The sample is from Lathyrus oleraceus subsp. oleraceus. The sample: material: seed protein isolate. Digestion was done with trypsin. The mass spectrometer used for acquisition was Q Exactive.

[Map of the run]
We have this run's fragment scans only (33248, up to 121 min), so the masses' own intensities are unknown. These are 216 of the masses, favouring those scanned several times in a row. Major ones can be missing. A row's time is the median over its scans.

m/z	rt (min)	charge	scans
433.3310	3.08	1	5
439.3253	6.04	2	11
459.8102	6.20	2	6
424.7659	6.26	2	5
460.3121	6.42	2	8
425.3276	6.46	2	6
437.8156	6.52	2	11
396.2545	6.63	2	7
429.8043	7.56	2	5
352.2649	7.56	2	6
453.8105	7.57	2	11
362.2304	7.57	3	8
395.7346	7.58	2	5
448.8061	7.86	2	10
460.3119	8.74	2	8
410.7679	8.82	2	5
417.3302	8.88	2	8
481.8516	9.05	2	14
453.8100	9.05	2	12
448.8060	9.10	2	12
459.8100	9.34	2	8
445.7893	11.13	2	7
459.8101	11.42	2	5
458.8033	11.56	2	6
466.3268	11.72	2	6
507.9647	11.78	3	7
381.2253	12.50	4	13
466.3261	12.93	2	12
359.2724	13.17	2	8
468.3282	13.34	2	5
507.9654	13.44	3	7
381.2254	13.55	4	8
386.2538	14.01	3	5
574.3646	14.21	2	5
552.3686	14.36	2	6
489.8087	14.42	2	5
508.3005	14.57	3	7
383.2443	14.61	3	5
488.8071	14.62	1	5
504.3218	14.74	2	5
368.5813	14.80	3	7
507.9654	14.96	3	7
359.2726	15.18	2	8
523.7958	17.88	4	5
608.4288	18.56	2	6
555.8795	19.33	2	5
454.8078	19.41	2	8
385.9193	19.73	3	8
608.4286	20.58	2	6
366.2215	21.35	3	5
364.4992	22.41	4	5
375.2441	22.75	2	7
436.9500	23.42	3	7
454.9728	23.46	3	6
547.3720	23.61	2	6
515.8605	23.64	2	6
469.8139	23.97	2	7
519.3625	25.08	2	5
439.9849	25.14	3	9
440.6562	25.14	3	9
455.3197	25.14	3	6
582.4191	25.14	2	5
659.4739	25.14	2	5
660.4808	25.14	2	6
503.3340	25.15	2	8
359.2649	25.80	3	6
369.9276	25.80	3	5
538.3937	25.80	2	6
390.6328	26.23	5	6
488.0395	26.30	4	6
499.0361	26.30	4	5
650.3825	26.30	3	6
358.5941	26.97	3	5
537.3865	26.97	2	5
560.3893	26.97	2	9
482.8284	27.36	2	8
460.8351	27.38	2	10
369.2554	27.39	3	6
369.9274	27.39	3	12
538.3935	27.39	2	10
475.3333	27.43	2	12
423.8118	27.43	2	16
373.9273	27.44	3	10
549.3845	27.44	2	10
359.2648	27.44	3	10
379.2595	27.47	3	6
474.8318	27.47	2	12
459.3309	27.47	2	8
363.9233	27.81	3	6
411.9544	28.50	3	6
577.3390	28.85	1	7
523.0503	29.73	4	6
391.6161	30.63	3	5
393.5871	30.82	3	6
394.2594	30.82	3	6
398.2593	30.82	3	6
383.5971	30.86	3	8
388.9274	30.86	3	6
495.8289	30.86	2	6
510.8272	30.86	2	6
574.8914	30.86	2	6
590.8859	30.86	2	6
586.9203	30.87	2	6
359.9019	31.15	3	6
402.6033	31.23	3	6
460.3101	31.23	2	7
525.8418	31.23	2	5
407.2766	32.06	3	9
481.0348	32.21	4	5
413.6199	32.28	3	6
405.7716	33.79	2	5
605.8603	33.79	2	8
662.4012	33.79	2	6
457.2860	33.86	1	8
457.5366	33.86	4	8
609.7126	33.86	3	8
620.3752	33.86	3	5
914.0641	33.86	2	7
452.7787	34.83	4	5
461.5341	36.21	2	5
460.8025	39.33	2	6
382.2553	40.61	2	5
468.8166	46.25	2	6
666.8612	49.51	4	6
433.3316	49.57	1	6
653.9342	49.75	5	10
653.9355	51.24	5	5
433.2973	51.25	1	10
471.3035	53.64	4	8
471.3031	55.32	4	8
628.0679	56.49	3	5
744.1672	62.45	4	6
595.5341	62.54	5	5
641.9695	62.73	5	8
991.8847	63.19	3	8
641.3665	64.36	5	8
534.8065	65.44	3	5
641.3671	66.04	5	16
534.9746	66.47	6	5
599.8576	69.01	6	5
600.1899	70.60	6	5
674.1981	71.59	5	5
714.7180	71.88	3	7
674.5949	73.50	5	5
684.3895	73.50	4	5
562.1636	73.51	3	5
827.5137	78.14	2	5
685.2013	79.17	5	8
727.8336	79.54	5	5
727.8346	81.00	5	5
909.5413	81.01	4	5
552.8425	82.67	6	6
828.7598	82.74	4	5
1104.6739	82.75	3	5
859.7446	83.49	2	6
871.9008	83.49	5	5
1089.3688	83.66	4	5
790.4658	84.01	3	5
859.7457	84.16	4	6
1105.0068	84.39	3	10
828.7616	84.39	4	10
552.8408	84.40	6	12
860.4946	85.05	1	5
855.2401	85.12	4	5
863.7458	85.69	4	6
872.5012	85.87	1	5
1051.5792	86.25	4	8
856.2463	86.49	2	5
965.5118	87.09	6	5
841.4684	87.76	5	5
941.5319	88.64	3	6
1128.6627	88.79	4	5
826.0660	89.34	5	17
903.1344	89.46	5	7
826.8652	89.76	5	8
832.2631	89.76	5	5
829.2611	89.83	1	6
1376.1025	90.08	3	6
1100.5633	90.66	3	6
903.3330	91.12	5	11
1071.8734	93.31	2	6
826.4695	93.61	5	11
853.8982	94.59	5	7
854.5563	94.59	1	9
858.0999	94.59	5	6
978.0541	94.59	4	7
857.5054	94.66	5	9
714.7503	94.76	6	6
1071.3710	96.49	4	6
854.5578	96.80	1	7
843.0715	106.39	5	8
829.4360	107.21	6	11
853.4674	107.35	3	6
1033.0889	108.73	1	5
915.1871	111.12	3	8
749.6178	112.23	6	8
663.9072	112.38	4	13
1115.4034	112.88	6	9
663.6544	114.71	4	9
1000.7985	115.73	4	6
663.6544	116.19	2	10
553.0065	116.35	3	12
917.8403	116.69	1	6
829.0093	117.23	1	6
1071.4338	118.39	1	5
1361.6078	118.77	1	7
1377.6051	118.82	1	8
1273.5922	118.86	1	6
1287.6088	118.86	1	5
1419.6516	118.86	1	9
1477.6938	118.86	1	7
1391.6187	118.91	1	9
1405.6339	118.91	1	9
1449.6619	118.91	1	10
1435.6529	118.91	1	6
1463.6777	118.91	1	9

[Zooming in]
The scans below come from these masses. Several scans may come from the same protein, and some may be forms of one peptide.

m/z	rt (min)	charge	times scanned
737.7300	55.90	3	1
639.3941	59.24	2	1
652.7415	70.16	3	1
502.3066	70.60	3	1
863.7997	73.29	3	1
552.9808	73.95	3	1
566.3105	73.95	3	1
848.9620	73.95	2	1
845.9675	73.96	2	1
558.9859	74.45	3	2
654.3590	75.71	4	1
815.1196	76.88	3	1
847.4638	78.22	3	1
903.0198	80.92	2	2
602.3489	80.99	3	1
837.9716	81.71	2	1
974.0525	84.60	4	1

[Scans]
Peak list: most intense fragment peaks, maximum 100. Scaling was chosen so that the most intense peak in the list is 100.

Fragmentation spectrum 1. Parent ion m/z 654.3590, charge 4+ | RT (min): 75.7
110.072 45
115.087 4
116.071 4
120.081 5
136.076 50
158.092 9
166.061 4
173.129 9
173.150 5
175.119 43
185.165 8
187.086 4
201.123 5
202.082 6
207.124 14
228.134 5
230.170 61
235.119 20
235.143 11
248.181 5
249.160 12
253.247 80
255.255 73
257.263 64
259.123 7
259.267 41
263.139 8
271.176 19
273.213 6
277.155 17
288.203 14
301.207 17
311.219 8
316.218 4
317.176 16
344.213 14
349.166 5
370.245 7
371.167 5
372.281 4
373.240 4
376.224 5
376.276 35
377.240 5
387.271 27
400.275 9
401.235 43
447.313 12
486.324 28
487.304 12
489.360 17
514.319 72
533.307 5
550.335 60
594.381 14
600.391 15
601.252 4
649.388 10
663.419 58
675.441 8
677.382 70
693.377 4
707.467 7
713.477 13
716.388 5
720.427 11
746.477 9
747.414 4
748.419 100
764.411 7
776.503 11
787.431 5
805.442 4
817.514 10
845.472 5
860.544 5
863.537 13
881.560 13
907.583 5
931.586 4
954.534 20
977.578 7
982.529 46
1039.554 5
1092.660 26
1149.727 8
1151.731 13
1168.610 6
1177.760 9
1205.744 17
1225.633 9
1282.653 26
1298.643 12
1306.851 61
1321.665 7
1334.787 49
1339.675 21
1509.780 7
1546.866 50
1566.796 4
Candidate: (+229.16)-NGIYAPHWNINANSLLYVIRG
Assignment confidence: 0.99
Peak labels: 748.42: b(5); 514.32: b(3); 677.38: b(4); 230.17: whole tag; 136.08: Imm-Y; 982.53: b(7); 110.07: Imm-H; 401.24: b(2); 486.32: a(3); 1282.65: b(9); 954.53: a(7); 344.21: b(1); 720.43: a(5); 649.39: a(4); 1509.78: b(11); 1168.61: b(8); 376.22: internal LYV; 845.47: b(6); 316.22: a(1); 373.24: a(2)

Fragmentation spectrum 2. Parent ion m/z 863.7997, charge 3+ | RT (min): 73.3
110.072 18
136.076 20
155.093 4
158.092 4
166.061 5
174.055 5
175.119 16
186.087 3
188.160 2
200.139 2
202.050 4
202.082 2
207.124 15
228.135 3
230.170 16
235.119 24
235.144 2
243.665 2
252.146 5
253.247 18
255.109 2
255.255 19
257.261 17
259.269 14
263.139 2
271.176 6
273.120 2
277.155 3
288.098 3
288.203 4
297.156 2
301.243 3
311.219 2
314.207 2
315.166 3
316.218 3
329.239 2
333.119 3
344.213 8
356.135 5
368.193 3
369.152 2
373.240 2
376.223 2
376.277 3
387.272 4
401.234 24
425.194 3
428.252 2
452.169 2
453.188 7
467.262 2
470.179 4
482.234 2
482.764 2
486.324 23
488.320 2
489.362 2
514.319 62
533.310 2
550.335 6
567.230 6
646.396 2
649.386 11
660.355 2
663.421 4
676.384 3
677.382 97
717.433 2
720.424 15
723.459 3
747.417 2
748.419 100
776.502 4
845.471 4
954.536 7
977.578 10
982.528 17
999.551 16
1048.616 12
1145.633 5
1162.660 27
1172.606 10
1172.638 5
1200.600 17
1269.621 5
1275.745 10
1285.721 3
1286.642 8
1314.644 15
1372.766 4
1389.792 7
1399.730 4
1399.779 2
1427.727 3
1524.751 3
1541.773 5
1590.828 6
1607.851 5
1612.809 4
Compared with scan 1, the neutral mass is about 25.03 Da lighter. Shared peaks include scan 1's b(1), b(2), b(3), b(4), b(5), b(6) and b(7).
Candidate: (+229.16)-NGIYAPHW(+31.99)NINANSLLYVIR
Assignment confidence: 0.90
Peak labels: 748.42: b(5); 677.38: b(4); 514.32: b(3); 1162.66: y(10); 401.23: b(2); 235.12: internal PH; 486.32: a(3); 136.08: Imm-Y; 110.07: Imm-H; 1200.60: b(8); 982.53: b(7); 175.12: y(1); 230.17: whole tag; 1314.64: b(9); 207.12: internal PH-CO; 720.42: a(5); 1048.62: y(9); 649.39: a(4); 1172.61: a(8); 977.58: y(8); 1275.75: y(11); 344.21: b(1); 1286.64: a(9); 1389.79: y(12); 954.54: a(7); 453.19: internal PHW(+31.99); 271.18: y(2)-NH3; 550.34: y(4); 1590.83: y(13)-NH3; 567.23: internal PHW(+31.99)N; 1145.63: y(10)-NH3; 1607.85: y(13); 1541.77: b(11); 356.14: internal HW(+31.99); 470.18: internal HW(+31.99)N; 1612.81: b(12); 776.50: y(6); 663.42: y(5); 1372.77: y(12)-NH3; 158.09: y(1)-NH3; 1399.73: a(10); 845.47: b(6); 288.20: y(2); 387.27: y(3); 1524.75: b(11)-NH3; 1427.73: b(10); 315.17: internal NSL; 186.09: internal NA; 277.16: internal IY; 316.22: a(1); 333.12: internal W(+31.99)N; 228.14: internal NI; 314.21: internal SLL; 255.11: internal ANS-H2O; 533.31: y(4)-NH3; 646.40: y(5)-NH3; 373.24: a(2); 297.16: internal NSL-H2O; 202.08: internal NS; 263.14: internal YV; 200.14: internal NI-CO; 273.12: internal ANS; 482.76: b(7)-H2O 2+; 660.36: b(4)-NH3; 428.25: internal NSLL; 376.22: internal LYV; 235.14: internal YV-CO

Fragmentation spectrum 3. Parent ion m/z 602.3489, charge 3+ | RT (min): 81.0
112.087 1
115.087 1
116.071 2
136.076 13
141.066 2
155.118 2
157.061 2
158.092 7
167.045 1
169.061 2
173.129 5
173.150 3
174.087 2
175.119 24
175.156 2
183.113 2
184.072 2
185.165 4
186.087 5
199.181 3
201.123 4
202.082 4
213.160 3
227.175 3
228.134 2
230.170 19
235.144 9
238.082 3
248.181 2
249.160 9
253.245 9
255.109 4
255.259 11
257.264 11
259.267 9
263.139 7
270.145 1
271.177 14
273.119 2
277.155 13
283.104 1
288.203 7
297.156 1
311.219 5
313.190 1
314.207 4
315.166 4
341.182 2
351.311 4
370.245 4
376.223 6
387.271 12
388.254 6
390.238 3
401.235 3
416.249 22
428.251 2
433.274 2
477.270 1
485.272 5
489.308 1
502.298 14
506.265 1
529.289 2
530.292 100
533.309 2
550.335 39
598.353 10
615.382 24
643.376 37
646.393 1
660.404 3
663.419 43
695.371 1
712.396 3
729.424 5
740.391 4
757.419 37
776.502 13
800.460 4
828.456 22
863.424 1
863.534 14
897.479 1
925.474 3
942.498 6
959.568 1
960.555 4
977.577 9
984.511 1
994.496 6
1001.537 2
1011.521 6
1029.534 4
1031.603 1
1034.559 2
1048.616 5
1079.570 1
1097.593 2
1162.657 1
Relative to scan 2, the neutral mass is about 784.35 Da lighter. Recurring here: that scan's y(2), y(3), y(4), y(5), y(6), y(8), y(9) and y(10). Moved by the same mass: that scan's b(8) to 416.25 (b(1) here), b(9) to 530.29 (b(2) here), b(10) to 643.38 (b(3) here), b(11) to 757.42 (b(4) here), b(12) to 828.46 (b(5) here).
Candidate: (+229.16)-WNINANSLLYVIR
Assignment confidence: 0.99
Peak labels: 530.29: b(2); 663.42: y(5); 550.34: y(4); 643.38: b(3); 757.42: b(4); 615.38: a(3); 175.12: y(1); 416.25: b(1); 828.46: b(5); 230.17: whole tag; 502.30: a(2); 271.18: y(2)-NH3; 863.53: y(7); 277.16: internal LY; 136.08: Imm-Y; 776.50: y(6); 387.27: y(3); 977.58: y(8); 249.16: internal LY-CO; 235.14: internal YV-CO; 158.09: y(1)-NH3; 288.20: y(2); 263.14: internal YV; 1011.52: b(7)-H2O; 388.25: a(1); 942.50: b(6); 376.22: internal LYV; 729.42: a(4); 173.13: internal SL-CO; 186.09: internal NA; 1048.62: y(9); 185.17: internal VI-CO; 1029.53: b(7); 314.21: internal SLL; 201.12: internal SL; 960.56: y(8)-NH3; 800.46: a(5); 315.17: internal NSL; 740.39: b(4)-NH3; 202.08: internal NS; 255.11: internal ANS-H2O; 370.25: y(3)-NH3; 227.18: internal LL; 925.47: b(6)-NH3; 390.24: internal LLY; 213.16: internal VI; 199.18: internal LL-CO; 228.13: internal NI; 183.11: internal SL-H2O; 184.07: internal NS-H2O; 533.31: y(4)-NH3; 1001.54: a(7); 428.25: internal NSLL; 273.12: internal ANS; 174.09: internal NS-CO; 959.57: y(8)-H2O; 112.09: Imm-R-NH3; 477.27: internal SLLY; 646.39: y(5)-NH3; 297.16: internal NSL-H2O; 489.31: internal LLYV; 1162.66: y(10)

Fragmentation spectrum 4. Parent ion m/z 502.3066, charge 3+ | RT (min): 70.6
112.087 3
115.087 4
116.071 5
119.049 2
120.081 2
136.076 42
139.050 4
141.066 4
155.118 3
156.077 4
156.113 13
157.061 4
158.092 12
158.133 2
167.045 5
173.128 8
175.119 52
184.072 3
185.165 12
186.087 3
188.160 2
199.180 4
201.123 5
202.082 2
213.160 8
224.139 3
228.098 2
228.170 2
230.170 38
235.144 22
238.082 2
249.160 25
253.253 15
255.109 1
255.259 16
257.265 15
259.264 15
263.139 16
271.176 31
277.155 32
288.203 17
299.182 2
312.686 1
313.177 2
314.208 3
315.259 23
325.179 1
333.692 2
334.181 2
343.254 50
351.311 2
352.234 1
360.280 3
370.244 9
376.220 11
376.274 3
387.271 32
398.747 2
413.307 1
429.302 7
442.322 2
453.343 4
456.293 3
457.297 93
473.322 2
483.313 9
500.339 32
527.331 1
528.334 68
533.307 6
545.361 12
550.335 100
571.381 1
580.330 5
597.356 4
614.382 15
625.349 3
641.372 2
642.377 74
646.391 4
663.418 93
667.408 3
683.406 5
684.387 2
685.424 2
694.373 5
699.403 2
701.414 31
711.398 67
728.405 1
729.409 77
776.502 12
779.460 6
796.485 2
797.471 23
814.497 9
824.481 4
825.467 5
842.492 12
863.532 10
Compared with scan 3, this peptide measures about 300.13 Da lighter. The peaks in common include scan 3's y(1), y(2), y(3), y(4), y(5), y(6) and y(7). Shifted by that mass: that scan's b(3) to 343.25 (b(1) here), b(4) to 457.30 (b(2) here), b(5) to 528.33 (b(3) here), b(6) to 642.38 (b(4) here), b(7) to 729.41 (b(5) here).
Candidate: (+229.16)-INANSLLYVIR
Assignment confidence: 0.99
Peak labels: 550.34: y(4); 457.30: b(2); 663.42: y(5); 729.41: b(5); 642.38: b(4); 528.33: b(3); 711.40: b(5)-H2O; 175.12: y(1); 343.25: b(1); 136.08: Imm-Y; 230.17: whole tag; 277.16: internal LY; 387.27: y(3); 500.34: a(3); 701.41: a(5); 271.18: y(2)-NH3; 249.16: internal LY-CO; 315.26: a(1); 235.14: internal YV-CO; 288.20: y(2); 263.14: internal YV; 614.38: a(4); 776.50: y(6); 158.09: y(1)-NH3; 842.49: b(6); 185.17: internal VI-CO; 376.22: internal LYV; 863.53: y(7); 370.24: y(3)-NH3; 814.50: a(6); 173.13: internal SL-CO; 213.16: internal VI; 429.30: a(2); 533.31: y(4)-NH3; 825.47: b(6)-NH3; 201.12: internal SL; 824.48: b(6)-H2O; 646.39: y(5)-NH3; 625.35: b(4)-NH3; 186.09: internal NA; 184.07: internal NS-H2O; 314.21: internal SLL; 112.09: Imm-R-NH3; 202.08: internal NS

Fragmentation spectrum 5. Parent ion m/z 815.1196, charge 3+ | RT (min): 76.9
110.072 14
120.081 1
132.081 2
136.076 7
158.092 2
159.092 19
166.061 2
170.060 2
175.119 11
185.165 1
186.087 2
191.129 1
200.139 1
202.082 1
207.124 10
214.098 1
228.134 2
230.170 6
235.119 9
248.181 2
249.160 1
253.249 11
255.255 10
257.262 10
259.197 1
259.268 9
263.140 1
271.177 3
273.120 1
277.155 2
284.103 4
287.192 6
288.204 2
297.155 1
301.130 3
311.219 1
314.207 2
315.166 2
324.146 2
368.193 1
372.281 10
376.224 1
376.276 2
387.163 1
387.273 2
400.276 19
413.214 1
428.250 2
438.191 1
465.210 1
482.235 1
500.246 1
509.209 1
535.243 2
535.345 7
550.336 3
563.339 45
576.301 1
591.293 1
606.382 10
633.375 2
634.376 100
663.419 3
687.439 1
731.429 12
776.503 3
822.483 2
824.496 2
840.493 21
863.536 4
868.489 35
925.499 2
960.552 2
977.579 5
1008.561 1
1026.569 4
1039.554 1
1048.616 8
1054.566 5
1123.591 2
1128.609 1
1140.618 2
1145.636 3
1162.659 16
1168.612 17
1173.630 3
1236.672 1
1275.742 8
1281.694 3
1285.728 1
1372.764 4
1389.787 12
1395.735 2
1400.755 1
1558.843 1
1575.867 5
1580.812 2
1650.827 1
Compared with scan 3, the neutral mass is about 638.31 Da heavier. Recurring here: that scan's y(3), y(4), y(5), y(6), y(7), y(8), y(9) and y(10). Moved by the same mass: scan 3's b(1) to 1054.57 (b(7) here), b(2) to 1168.61 (b(8) here), b(3) to 1281.69 (b(9) here), b(4) to 1395.74 (b(10) here), b(6) to 1580.81 (b(12) here).
Candidate: (+229.16)-GIYAPHWNINANSLLYVIR
Assignment confidence: 0.99
Peak labels: 634.38: b(4); 563.34: b(3); 868.49: b(6); 840.49: a(6); 159.09: Imm-W; 400.28: b(2); 1168.61: b(8); 1162.66: y(10); 110.07: Imm-H; 1389.79: y(12); 731.43: b(5); 175.12: y(1); 606.38: a(4); 207.12: internal PH-CO; 372.28: a(2); 235.12: internal PH; 1048.62: y(9); 1275.74: y(11); 136.08: Imm-Y; 535.35: a(3); 230.17: whole tag; 287.19: b(1); 1575.87: y(13); 977.58: y(8); 1054.57: b(7); 863.54: y(7); 1026.57: a(7); 1372.76: y(12)-NH3; 550.34: y(4); 271.18: y(2)-NH3; 776.50: y(6); 1145.64: y(10)-NH3; 663.42: y(5); 301.13: internal WN; 1281.69: b(9); 1395.74: b(10); 277.16: internal IY; 288.20: y(2); 315.17: internal NSL; 1140.62: a(8); 186.09: internal NA; 960.55: y(8)-NH3; 158.09: y(1)-NH3; 387.27: y(3); 314.21: internal SLL; 228.13: internal NI; 535.24: internal PHWN; 428.25: internal NSLL; 324.15: internal HW; 1580.81: b(12); 273.12: internal ANS; 1650.83: b(13)-NH3; 387.16: internal NANS; 1558.84: y(13)-NH3; 263.14: internal YV; 200.14: internal NI-CO; 249.16: internal IY-CO; 413.21: internal NINA; 297.16: internal NSL-H2O; 438.19: internal HWN; 202.08: internal NS; 576.30: b(8)-NH3 2+; 259.20: a(1); 376.22: internal LYV

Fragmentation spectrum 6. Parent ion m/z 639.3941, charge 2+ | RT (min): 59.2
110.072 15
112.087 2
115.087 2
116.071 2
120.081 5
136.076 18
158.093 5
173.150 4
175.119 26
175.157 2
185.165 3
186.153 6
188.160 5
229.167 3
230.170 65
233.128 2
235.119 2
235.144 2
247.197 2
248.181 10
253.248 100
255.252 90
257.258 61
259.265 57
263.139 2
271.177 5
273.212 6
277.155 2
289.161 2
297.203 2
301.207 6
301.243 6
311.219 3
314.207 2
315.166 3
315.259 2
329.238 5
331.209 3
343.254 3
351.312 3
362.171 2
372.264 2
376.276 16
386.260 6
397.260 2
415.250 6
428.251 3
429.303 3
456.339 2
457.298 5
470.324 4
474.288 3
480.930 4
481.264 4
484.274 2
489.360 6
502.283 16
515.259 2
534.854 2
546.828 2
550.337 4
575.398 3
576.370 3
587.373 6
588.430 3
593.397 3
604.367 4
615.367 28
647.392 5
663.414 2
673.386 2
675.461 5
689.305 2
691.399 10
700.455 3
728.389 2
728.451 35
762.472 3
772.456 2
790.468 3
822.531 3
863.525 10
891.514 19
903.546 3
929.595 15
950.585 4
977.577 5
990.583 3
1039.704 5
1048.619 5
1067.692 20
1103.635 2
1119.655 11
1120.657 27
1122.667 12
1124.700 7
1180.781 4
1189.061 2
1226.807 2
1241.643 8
Compared with scan 4, the neutral mass is about 227.12 Da lighter. Shared peaks include that scan's y(1), y(4) and y(5). Shifted by that mass: that scan's b(3) to 301.21 (b(1) here), b(4) to 415.25 (b(2) here), b(5) to 502.28 (b(3) here), b(6) to 615.37 (b(4) here).
Candidate: (+229.16)-ANSLLYVIR
Assignment confidence: 0.99
Peak labels: 230.17: whole tag; 728.45: b(5); 615.37: b(4); 175.12: y(1); 891.51: b(6); 136.08: Imm-Y; 502.28: b(3); 863.53: a(6); 273.21: a(1); 301.21: b(1); 587.37: a(4); 415.25: b(2); 271.18: y(2)-NH3; 158.09: y(1)-NH3; 977.58: y(8); 550.34: y(4); 315.17: internal NSL; 474.29: a(3); 700.46: a(5); 990.58: b(7); 428.25: internal NSLL; 663.41: y(5); 112.09: Imm-R-NH3; 484.27: b(3)-H2O; 314.21: internal SLL

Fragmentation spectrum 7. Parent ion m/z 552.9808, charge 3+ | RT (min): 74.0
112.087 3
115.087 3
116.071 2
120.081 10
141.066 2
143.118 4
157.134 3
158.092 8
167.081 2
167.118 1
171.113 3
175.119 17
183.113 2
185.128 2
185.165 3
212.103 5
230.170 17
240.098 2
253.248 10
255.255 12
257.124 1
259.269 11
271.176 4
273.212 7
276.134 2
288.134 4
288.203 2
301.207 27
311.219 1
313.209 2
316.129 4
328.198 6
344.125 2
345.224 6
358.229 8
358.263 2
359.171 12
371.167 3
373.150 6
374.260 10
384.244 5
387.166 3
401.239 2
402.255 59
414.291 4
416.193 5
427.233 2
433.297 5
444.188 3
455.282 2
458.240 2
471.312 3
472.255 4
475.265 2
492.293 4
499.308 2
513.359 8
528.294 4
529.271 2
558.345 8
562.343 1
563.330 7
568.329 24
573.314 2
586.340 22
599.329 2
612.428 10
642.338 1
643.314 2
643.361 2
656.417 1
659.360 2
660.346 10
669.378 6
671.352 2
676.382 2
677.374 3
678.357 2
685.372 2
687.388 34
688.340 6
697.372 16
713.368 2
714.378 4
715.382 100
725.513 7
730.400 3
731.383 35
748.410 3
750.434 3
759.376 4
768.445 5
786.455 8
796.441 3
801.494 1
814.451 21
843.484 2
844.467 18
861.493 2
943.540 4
Candidate: unassigned

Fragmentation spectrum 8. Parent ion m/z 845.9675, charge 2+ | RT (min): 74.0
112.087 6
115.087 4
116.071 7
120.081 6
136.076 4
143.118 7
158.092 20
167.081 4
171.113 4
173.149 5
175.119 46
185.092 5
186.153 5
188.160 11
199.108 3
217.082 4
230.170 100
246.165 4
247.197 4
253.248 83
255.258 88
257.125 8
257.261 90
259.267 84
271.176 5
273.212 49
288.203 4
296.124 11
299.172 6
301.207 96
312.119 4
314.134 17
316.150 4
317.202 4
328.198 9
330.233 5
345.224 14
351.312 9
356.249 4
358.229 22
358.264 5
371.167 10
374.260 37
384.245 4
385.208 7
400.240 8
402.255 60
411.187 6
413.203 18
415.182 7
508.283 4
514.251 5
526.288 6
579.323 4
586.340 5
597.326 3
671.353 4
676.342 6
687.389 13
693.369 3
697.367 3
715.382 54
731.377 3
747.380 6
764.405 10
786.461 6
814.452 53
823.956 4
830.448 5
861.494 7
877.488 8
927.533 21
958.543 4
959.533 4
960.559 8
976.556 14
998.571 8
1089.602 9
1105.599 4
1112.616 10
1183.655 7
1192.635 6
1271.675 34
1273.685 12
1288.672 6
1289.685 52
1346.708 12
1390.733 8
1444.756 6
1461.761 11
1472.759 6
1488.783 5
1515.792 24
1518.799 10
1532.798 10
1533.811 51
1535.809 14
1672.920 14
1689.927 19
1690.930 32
Candidate: no confident match

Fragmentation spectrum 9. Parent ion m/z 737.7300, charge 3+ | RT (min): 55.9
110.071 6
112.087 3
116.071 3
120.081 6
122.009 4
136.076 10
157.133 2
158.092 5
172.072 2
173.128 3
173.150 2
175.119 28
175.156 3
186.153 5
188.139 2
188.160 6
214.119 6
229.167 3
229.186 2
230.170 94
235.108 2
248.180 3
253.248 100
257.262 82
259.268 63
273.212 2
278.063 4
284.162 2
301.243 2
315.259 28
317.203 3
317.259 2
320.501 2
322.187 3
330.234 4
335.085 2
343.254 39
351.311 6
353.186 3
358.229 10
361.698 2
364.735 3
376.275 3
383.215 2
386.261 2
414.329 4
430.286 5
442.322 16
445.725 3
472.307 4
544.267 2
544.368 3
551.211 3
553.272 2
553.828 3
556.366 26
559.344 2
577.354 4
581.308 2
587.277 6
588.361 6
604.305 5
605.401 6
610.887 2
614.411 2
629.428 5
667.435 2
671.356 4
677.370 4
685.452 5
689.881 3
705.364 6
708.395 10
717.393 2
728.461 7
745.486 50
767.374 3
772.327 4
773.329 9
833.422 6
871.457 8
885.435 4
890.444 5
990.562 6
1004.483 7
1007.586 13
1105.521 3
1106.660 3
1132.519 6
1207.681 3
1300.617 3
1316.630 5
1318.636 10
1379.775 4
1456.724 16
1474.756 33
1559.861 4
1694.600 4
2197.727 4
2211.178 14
Candidate: [+229.1629]-IVNC[+45.9877]QGNTVFDNK[+229.1629]VR
Assignment confidence: 0.90
Peak labels: 230.17: whole tag; 745.49: y(4); 343.25: b(1); 175.12: y(1); 315.26: a(1); 556.37: b(3); 442.32: b(2); 2211.18: parent; 1007.59: y(6); 728.46: y(4)-NH3; 1004.48: b(7); 705.36: b(4); 120.08: Imm-F; 990.56: y(6)-NH3; 833.42: b(5); 158.09: y(1)-NH3; 890.44: b(6); 414.33: a(2); 677.37: a(4); 885.44: y(13) 2+; 1105.52: b(8); 364.74: y(4)-NH3 2+; 112.09: Imm-R-NH3; 1106.66: y(7); 553.83: y(7) 2+; 689.88: y(10) 2+; 614.41: y(3)-NH3; 335.09: internal C[+45.9877]QG
Likely also present: (+229.16)-LSFMYPSSTGR (2+, m/z 737.89): 430.29: b(2); 577.35: b(3); 604.31: y(6); 708.40: b(4); 871.46: b(5)

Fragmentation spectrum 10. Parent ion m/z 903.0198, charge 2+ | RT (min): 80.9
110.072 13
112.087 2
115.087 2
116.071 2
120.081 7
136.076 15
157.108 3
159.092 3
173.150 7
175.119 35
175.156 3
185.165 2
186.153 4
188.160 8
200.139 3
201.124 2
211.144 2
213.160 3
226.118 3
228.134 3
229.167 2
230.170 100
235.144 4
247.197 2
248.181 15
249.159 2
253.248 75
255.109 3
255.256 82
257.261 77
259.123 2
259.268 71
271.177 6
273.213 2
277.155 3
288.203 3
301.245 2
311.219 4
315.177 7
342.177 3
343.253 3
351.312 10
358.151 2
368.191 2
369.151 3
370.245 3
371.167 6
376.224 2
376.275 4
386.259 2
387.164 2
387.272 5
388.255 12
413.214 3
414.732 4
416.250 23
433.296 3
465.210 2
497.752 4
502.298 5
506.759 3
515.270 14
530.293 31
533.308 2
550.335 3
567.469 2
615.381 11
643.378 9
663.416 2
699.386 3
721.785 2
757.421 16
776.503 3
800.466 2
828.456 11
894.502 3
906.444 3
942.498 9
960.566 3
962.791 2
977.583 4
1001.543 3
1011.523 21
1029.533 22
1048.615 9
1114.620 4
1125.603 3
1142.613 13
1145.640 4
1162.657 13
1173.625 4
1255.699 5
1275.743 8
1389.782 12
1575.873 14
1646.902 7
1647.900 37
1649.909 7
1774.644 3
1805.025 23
The same neutral mass as scan 3, in a different charge state and at about the same time. Recurring here: that scan's y(2), y(3), y(4), y(5), y(6), y(8), y(9) and y(10).
Candidate: (+229.16)-WNINANSLLYVIR
Assignment confidence: 0.99
Peak labels: 230.17: whole tag; 175.12: y(1); 530.29: b(2); 1805.03: parent; 416.25: b(1); 1029.53: b(7); 1011.52: b(7)-H2O; 757.42: b(4); 136.08: Imm-Y; 1142.61: b(8); 1162.66: y(10); 388.26: a(1); 1389.78: y(12); 828.46: b(5); 615.38: a(3); 643.38: b(3); 942.50: b(6); 1048.62: y(9); 1275.74: y(11); 271.18: y(2)-NH3; 1255.70: b(9); 502.30: a(2); 387.27: y(3); 1114.62: a(8); 977.58: y(8); 1145.64: y(10)-NH3; 776.50: y(6); 1001.54: a(7); 370.25: y(3)-NH3; 288.20: y(2); 894.50: parent-NH3 2+; 159.09: Imm-W; 550.34: y(4); 157.11: y(1)-H2O; 342.18: internal NIN; 413.21: internal NINA; 663.42: y(5); 800.47: a(5); 533.31: y(4)-NH3; 112.09: Imm-R-NH3; 387.16: internal NANS; 376.22: internal LYV

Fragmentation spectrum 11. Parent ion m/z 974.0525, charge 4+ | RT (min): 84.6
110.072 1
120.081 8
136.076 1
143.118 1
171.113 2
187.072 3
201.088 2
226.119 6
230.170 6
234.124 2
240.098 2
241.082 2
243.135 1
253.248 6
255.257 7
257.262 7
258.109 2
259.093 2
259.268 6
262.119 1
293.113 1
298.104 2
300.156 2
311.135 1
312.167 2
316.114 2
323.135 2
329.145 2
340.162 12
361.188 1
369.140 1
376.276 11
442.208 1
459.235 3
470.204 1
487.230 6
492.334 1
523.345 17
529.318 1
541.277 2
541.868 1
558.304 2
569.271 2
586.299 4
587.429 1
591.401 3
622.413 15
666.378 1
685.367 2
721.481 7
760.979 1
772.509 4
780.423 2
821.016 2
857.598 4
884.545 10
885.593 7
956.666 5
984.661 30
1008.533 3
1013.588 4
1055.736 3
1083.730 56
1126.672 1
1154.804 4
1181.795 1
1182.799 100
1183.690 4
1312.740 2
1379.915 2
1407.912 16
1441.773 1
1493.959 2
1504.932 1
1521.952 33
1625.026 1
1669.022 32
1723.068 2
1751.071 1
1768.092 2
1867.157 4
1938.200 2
Candidate: (+229.16)-K(+229.16)GQLVVVPQNFVVAEQAGEEEGLEYVVFK(+229.16)
Assignment confidence: 0.99
Peak labels: 1182.80: b(7); 1083.73: b(6); 1521.95: b(10); 1669.02: b(11); 984.66: b(5); 523.35: y(2); 1407.91: b(9); 622.41: y(3); 340.16: internal PQN; 376.28: y(1); 884.55: y(5); 120.08: Imm-F; 721.48: y(4); 885.59: b(4); 487.23: internal PQNF; 226.12: internal PQ; 230.17: whole tag; 956.67: a(5); 1013.59: y(6); 772.51: b(3); 1154.80: a(7); 857.60: a(4); 1867.16: b(13); 586.30: internal PQNFV; 1183.69: y(8); 1055.74: a(6); 187.07: internal GE; 1493.96: a(10); 258.11: internal EQ; 240.10: internal EQ-H2O; 298.10: internal GEE-H2O; 241.08: internal EE-H2O; 300.16: internal VAE; 201.09: internal AE; 316.11: internal GEE; 171.11: internal VA; 1768.09: b(12); 1312.74: y(9); 1938.20: b(14); 685.37: internal PQNFVV; 1379.92: a(9); 329.15: internal AEQ; 259.09: internal EE; 234.12: internal NF-CO; 311.14: internal AEQ-H2O; 136.08: Imm-Y; 1126.67: y(7); 587.43: b(1); 1751.07: b(12)-NH3; 143.12: internal VA-CO; 293.11: internal EY; 1441.77: y(10); 243.14: internal LE; 361.19: internal NFV; 1504.93: b(10)-NH3; 262.12: internal NF

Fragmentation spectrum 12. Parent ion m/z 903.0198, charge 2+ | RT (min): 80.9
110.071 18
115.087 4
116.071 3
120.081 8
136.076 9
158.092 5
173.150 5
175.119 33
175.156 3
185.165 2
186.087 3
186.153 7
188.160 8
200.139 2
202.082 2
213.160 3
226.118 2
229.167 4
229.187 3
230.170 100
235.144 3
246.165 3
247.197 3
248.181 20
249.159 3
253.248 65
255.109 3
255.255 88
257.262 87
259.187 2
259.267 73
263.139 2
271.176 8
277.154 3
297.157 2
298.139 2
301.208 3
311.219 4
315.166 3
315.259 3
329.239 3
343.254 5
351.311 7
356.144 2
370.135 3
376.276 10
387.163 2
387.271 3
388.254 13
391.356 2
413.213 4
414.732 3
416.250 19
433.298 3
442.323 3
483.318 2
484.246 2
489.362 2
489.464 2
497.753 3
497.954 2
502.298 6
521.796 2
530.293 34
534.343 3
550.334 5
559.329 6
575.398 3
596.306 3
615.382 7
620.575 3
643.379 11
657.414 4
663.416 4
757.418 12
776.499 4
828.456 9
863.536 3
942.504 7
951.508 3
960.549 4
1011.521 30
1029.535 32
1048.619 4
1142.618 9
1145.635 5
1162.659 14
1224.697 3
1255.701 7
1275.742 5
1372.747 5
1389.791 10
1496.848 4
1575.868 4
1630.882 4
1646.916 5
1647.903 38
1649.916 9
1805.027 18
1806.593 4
Same precursor as scan 10 and at about the same time. Recurring here: scan 10's y(3), y(4), y(5), y(6), y(9), y(10), y(11) and y(12).
Candidate: (+229.16)-WNINANSLLYVIR
Assignment confidence: 0.99
Peak labels: 230.17: whole tag; 530.29: b(2); 175.12: y(1); 1029.54: b(7); 1011.52: b(7)-H2O; 416.25: b(1); 1805.03: parent; 1162.66: y(10); 388.25: a(1); 757.42: b(4); 643.38: b(3); 1389.79: y(12); 136.08: Imm-Y; 1142.62: b(8); 828.46: b(5); 271.18: y(2)-NH3; 942.50: b(6); 1255.70: b(9); 615.38: a(3); 502.30: a(2); 158.09: y(1)-NH3; 1145.64: y(10)-NH3; 550.33: y(4); 1372.75: y(12)-NH3; 1275.74: y(11); 776.50: y(6); 663.42: y(5); 1048.62: y(9); 413.21: internal NINA; 960.55: y(8)-NH3; 387.27: y(3); 315.17: internal NSL; 863.54: y(7); 297.16: internal NSL-H2O; 387.16: internal NANS

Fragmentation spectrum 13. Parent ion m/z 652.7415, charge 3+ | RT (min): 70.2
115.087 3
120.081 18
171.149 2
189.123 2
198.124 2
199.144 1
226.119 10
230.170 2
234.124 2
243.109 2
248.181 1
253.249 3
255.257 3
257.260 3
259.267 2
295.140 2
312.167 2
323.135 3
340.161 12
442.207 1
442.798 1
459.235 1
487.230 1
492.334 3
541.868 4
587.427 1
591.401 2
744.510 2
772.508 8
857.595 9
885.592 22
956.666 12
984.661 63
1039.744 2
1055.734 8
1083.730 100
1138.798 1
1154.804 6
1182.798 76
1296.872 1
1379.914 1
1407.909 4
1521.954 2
Compared with scan 11, this peptide measures about 1936.98 Da lighter. Shared peaks include that scan's b(1), b(3), b(4), b(5), b(6), b(7), b(9) and b(10).
Candidate: (+229.16)-K(+229.16)GQLVVVPQNFVVA
Assignment confidence: 0.99
Peak labels: 1083.73: b(6); 1182.80: b(7); 984.66: b(5); 885.59: b(4); 120.08: Imm-F; 956.67: a(5); 340.16: internal PQN; 226.12: internal PQ; 857.60: a(4); 772.51: b(3); 1055.73: a(6); 1154.80: a(7); 1407.91: b(9); 189.12: y(2); 198.12: internal PQ-CO; 230.17: whole tag; 744.51: a(3); 1521.95: b(10); 243.11: internal QN; 171.15: internal VV-CO; 587.43: b(1); 1379.91: a(9); 487.23: internal PQNF; 199.14: internal VV

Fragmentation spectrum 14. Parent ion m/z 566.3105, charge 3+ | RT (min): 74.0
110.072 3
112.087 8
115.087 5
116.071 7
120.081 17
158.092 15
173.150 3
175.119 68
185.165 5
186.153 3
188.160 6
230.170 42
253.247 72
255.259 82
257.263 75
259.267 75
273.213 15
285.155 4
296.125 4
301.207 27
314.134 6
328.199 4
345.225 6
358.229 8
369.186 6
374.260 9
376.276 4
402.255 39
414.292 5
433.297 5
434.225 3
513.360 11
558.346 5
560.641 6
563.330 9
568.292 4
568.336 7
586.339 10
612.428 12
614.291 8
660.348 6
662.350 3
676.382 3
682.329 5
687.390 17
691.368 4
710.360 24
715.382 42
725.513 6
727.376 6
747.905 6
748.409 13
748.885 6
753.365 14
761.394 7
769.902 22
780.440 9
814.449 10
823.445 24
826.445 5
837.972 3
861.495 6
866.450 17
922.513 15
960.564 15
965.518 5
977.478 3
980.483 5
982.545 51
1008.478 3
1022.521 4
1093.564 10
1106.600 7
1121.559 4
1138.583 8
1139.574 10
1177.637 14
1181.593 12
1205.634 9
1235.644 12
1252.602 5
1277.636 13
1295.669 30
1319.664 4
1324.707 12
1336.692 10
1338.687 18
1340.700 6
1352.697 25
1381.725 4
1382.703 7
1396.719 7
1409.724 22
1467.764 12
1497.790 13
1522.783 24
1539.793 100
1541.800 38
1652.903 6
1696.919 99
Candidate: (+229.16)-ATPSEVLANAFGLR with a sodium ion in place of a proton (+21.982 Da); the site is not settled
Assignment confidence: 0.90
Peak labels: 1696.92: parent; 175.12: y(1); 230.17: whole tag; 402.26: b(2); 1295.67: y(12); 301.21: b(1); 1352.70: b(11); 1409.72: b(12); 120.08: Imm-F; 960.56: y(9); 158.09: y(1)-NH3; 273.21: a(1); 1177.64: a(10); 748.41: y(7); 1324.71: a(11); 1181.59: y(11)-NH3; 586.34: b(4); 1205.63: b(10); 374.26: a(2); 563.33: y(5); 112.09: Imm-R-NH3; 1396.72: y(13); 560.64: parent-NH3 3+; 660.35: y(6)-NH3; 345.23: y(3); 861.50: y(8); 558.35: a(4); 328.20: y(3)-NH3; 1381.73: a(12)

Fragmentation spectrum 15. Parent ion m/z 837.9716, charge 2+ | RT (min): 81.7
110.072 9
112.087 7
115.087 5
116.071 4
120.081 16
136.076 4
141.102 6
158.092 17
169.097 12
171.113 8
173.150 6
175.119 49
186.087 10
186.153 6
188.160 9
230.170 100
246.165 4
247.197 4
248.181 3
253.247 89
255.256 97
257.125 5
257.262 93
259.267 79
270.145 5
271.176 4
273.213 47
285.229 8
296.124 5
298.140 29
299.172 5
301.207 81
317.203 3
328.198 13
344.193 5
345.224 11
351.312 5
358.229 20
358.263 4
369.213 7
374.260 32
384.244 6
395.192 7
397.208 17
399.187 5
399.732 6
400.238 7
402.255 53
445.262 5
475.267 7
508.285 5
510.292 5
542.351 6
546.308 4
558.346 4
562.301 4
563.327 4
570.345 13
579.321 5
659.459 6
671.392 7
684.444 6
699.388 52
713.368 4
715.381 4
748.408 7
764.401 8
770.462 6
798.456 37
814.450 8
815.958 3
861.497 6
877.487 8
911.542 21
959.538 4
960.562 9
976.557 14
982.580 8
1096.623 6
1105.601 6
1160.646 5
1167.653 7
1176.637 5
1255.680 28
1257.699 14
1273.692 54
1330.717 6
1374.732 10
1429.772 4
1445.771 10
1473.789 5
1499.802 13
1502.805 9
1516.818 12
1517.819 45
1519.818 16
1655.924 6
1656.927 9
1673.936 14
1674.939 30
Against scan 14, this peptide measures about 21.98 Da lighter. The peaks in common include scan 14's b(1), b(2), y(1), y(3), y(5), y(7), y(8) and y(9). Shifted by that mass: scan 14's b(11) to 1330.72, y(12) to 1273.69, y(13) to 1374.73.
Candidate: (+229.16)-ATPSEVLANAFGLR
Assignment confidence: 0.99
Peak labels: 230.17: whole tag; 301.21: b(1); 1273.69: y(12); 402.26: b(2); 175.12: y(1); 273.21: a(1); 374.26: a(2); 1674.94: parent; 1255.68: y(12)-H2O; 158.09: y(1)-NH3; 120.08: Imm-F; 328.20: y(3)-NH3; 345.22: y(3); 1374.73: y(13); 960.56: y(9); 814.45: b(6); 748.41: y(7); 112.09: Imm-R-NH3; 475.27: y(4)-NH3; 1330.72: b(11); 861.50: y(8); 384.24: b(2)-H2O; 257.13: internal ANA; 1176.64: y(11); 299.17: internal LAN; 563.33: y(5); 271.18: y(2)-NH3; 715.38: b(5); 546.31: y(5)-NH3

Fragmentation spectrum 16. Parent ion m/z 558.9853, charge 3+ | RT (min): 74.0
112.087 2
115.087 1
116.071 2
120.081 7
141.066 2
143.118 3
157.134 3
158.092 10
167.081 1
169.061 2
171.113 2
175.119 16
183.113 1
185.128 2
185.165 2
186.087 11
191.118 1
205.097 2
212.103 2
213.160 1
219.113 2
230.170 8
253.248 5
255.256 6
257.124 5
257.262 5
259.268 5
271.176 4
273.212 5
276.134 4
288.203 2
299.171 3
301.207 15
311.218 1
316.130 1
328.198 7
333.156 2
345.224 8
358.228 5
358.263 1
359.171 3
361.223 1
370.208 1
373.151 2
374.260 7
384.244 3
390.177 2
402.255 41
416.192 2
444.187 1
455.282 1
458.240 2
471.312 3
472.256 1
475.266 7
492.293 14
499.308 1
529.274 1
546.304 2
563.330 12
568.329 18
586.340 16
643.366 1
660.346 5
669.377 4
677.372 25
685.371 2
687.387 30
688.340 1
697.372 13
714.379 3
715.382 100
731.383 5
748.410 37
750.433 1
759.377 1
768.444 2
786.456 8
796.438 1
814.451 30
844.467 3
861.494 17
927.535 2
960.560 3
The same neutral mass as scan 15, in a different charge state, but 8 min earlier. Shared peaks include scan 15's b(5), b(6), y(1), y(3), y(5), y(7), y(8) and y(9).
Candidate: (+229.16)-ATPSEVLANAFGLR
Assignment confidence: 0.99
Peak labels: 715.38: b(5); 402.26: b(2); 748.41: y(7); 814.45: b(6); 687.39: a(5); 677.37: y(6); 568.33: b(4)-H2O; 861.49: y(8); 586.34: b(4); 175.12: y(1); 301.21: b(1); 492.29: y(4); 697.37: b(5)-H2O; 563.33: y(5); 186.09: internal AN; 158.09: y(1)-NH3; 786.46: a(6); 230.17: whole tag; 345.22: y(3); 475.27: y(4)-NH3; 328.20: y(3)-NH3; 120.08: Imm-F; 374.26: a(2); 257.12: internal ANA; 660.35: y(6)-NH3; 731.38: y(7)-NH3; 273.21: a(1); 271.18: y(2)-NH3; 276.13: internal AFG; 471.31: a(3); 143.12: internal GL-CO; 384.24: b(2)-H2O; 844.47: y(8)-NH3; 960.56: y(9); 299.17: internal LAN; 157.13: internal LA-CO; 333.16: internal NAF; 185.13: internal LA; 171.11: internal GL; 185.17: internal VL-CO; 546.30: y(5)-NH3; 288.20: y(2); 112.09: Imm-R-NH3; 927.54: b(7); 390.18: internal NAFG; 205.10: internal FG; 219.11: internal AF; 796.44: b(6)-H2O; 191.12: internal AF-CO; 499.31: b(3); 370.21: internal LANA; 213.16: internal VL

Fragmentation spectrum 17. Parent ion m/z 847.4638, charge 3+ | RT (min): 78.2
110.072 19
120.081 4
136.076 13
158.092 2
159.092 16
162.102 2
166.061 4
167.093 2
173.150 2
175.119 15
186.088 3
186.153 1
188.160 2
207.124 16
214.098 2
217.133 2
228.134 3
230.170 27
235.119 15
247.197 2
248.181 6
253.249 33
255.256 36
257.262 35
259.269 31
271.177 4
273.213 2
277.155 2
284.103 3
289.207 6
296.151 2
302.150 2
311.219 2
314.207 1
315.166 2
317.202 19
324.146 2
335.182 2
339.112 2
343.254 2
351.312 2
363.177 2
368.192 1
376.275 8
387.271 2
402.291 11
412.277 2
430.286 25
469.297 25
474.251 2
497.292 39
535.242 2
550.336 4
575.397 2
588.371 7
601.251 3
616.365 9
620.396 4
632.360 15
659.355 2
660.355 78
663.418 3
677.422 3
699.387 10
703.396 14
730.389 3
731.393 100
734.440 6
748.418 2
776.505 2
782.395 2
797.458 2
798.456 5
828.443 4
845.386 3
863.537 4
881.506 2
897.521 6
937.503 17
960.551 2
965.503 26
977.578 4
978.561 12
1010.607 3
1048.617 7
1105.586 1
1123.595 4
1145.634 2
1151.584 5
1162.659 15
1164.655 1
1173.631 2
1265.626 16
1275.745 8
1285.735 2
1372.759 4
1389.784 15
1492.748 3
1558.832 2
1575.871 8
Compared with scan 2, this peptide measures about 49.01 Da lighter. Shared peaks include that scan's y(4), y(5), y(6), y(8), y(9), y(10), y(11) and y(12). Moved by the same mass: scan 2's b(8) to 1151.58, b(9) to 1265.63, b(11) to 1492.75.
Candidate: (+229.16)-N(-17.03)GIYAPHWNINANSLLYVIR
Assignment confidence: 0.70
Peak labels: 731.39: b(5); 660.36: b(4); 497.29: b(3); 230.17: whole tag; 965.50: b(7); 469.30: a(3); 110.07: Imm-H; 937.50: a(7); 207.12: internal PH-CO; 1265.63: b(9); 159.09: Imm-W; 1389.78: y(12); 235.12: internal PH; 175.12: y(1); 632.36: a(4); 1162.66: y(10); 703.40: a(5); 136.08: Imm-Y; 1275.75: y(11); 1575.87: y(13); 1048.62: y(9); 1151.58: b(8); 828.44: b(6); 550.34: y(4); 271.18: y(2)-NH3; 977.58: y(8); 863.54: y(7); 1372.76: y(12)-NH3; 1123.60: a(8); 1492.75: b(11); 186.09: internal NA; 663.42: y(5); 228.13: internal NI; 296.15: internal HW-CO; 776.51: y(6); 324.15: internal HW; 158.09: y(1)-NH3; 387.27: y(3); 960.55: y(8)-NH3; 535.24: internal PHWN; 277.16: internal IY; 315.17: internal NSL; 1145.63: y(10)-NH3; 474.25: b(7)-H2O 2+; 782.40: b(12) 2+; 1558.83: y(13)-NH3; 314.21: internal SLL

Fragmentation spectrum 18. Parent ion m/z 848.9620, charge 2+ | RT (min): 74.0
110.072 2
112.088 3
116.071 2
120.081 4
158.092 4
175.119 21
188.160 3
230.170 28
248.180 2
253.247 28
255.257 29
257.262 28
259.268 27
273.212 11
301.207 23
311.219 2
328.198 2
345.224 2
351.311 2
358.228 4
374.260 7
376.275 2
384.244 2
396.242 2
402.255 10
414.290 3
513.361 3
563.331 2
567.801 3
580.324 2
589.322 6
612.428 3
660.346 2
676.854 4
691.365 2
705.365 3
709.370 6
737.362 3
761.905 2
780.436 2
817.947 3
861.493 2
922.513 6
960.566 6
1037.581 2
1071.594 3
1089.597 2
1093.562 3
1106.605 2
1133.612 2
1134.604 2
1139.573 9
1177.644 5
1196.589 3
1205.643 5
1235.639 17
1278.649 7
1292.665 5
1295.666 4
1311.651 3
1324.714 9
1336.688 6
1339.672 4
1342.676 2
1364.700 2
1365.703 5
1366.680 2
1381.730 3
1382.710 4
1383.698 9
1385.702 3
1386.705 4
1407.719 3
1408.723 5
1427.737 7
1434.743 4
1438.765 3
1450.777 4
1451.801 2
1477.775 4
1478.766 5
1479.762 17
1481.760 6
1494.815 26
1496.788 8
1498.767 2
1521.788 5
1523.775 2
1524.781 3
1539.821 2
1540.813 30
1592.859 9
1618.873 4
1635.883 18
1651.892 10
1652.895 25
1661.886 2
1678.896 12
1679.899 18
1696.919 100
The same neutral mass as scan 14, in a different charge state and at about the same time. Recurring here: that scan's b(2), b(10), y(1), y(3), y(5), y(8), y(9) and y(12).
Candidate: (+229.16)-ATPSEVLANAFGLR, carrying a sodium ion in place of a proton (+21.982 Da) at an undetermined site
Assignment confidence: 0.90
Peak labels: 1696.92: parent; 230.17: whole tag; 301.21: b(1); 175.12: y(1); 273.21: a(1); 402.26: b(2); 1278.65: y(12)-NH3; 374.26: a(2); 709.37: a(5); 960.57: y(9); 1177.64: a(10); 1205.64: b(10); 120.08: Imm-F; 1295.67: y(12); 158.09: y(1)-NH3; 737.36: b(5); 112.09: Imm-R-NH3; 345.22: y(3); 563.33: y(5); 660.35: y(6)-NH3; 1134.60: b(9); 1106.61: a(9); 861.49: y(8); 384.24: b(2)-H2O; 328.20: y(3)-NH3

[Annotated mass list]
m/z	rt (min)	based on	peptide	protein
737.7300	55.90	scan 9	[+229.1629]-IVNC[+45.9877]QGNTVFDNK[+229.1629]VR	LEGJ
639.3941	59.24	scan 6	(+229.16)-ANSLLYVIR	LEGJ (or a close relative)
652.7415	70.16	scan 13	(+229.16)-K(+229.16)GQLVVVPQNFVVA	LEGJ (or a close relative)
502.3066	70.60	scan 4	(+229.16)-INANSLLYVIR	LEGJ (or a close relative)
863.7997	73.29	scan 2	(+229.16)-NGIYAPHW(+31.99)NINANSLLYVIR	LEGJ (or a close relative)
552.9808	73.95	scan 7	unknown	-
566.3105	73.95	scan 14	(+229.16)-ATPSEVLANAFGLR + a sodium ion in place of a proton (+21.982 Da) (site open)	LEGJ
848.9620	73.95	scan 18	(+229.16)-ATPSEVLANAFGLR with a sodium ion in place of a proton (+21.982 Da) (unlocalised)	LEGJ
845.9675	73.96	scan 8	unknown	-
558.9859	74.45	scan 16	(+229.16)-ATPSEVLANAFGLR	LEGJ
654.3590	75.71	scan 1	(+229.16)-NGIYAPHWNINANSLLYVIRG	LEGJ (or a close relative)
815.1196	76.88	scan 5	(+229.16)-GIYAPHWNINANSLLYVIR	LEGJ (or a close relative)
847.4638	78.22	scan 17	(+229.16)-N(-17.03)GIYAPHWNINANSLLYVIR (uncertain)	LEGJ (or a close relative), if the peptide is right
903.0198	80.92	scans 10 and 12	(+229.16)-WNINANSLLYVIR	LEGJ (or a close relative)
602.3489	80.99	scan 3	(+229.16)-WNINANSLLYVIR	LEGJ (or a close relative)
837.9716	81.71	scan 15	(+229.16)-ATPSEVLANAFGLR	LEGJ
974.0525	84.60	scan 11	(+229.16)-K(+229.16)GQLVVVPQNFVVAEQAGEEEGLEYVVFK(+229.16)	LEGJ (or a close relative)

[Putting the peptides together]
- Scans 1, 2, 3, 4, 5, 6, 9, 10, 11, 12, 13, 14, 15, 16 and 18: 10 peptides of Legumin J (LEGJ, P05692). These scans cover residues 379-399, 405-448 and 464-477 of its 503 residues. 8 of the peptides could also come from a close relative. Scan 17 may belong here too.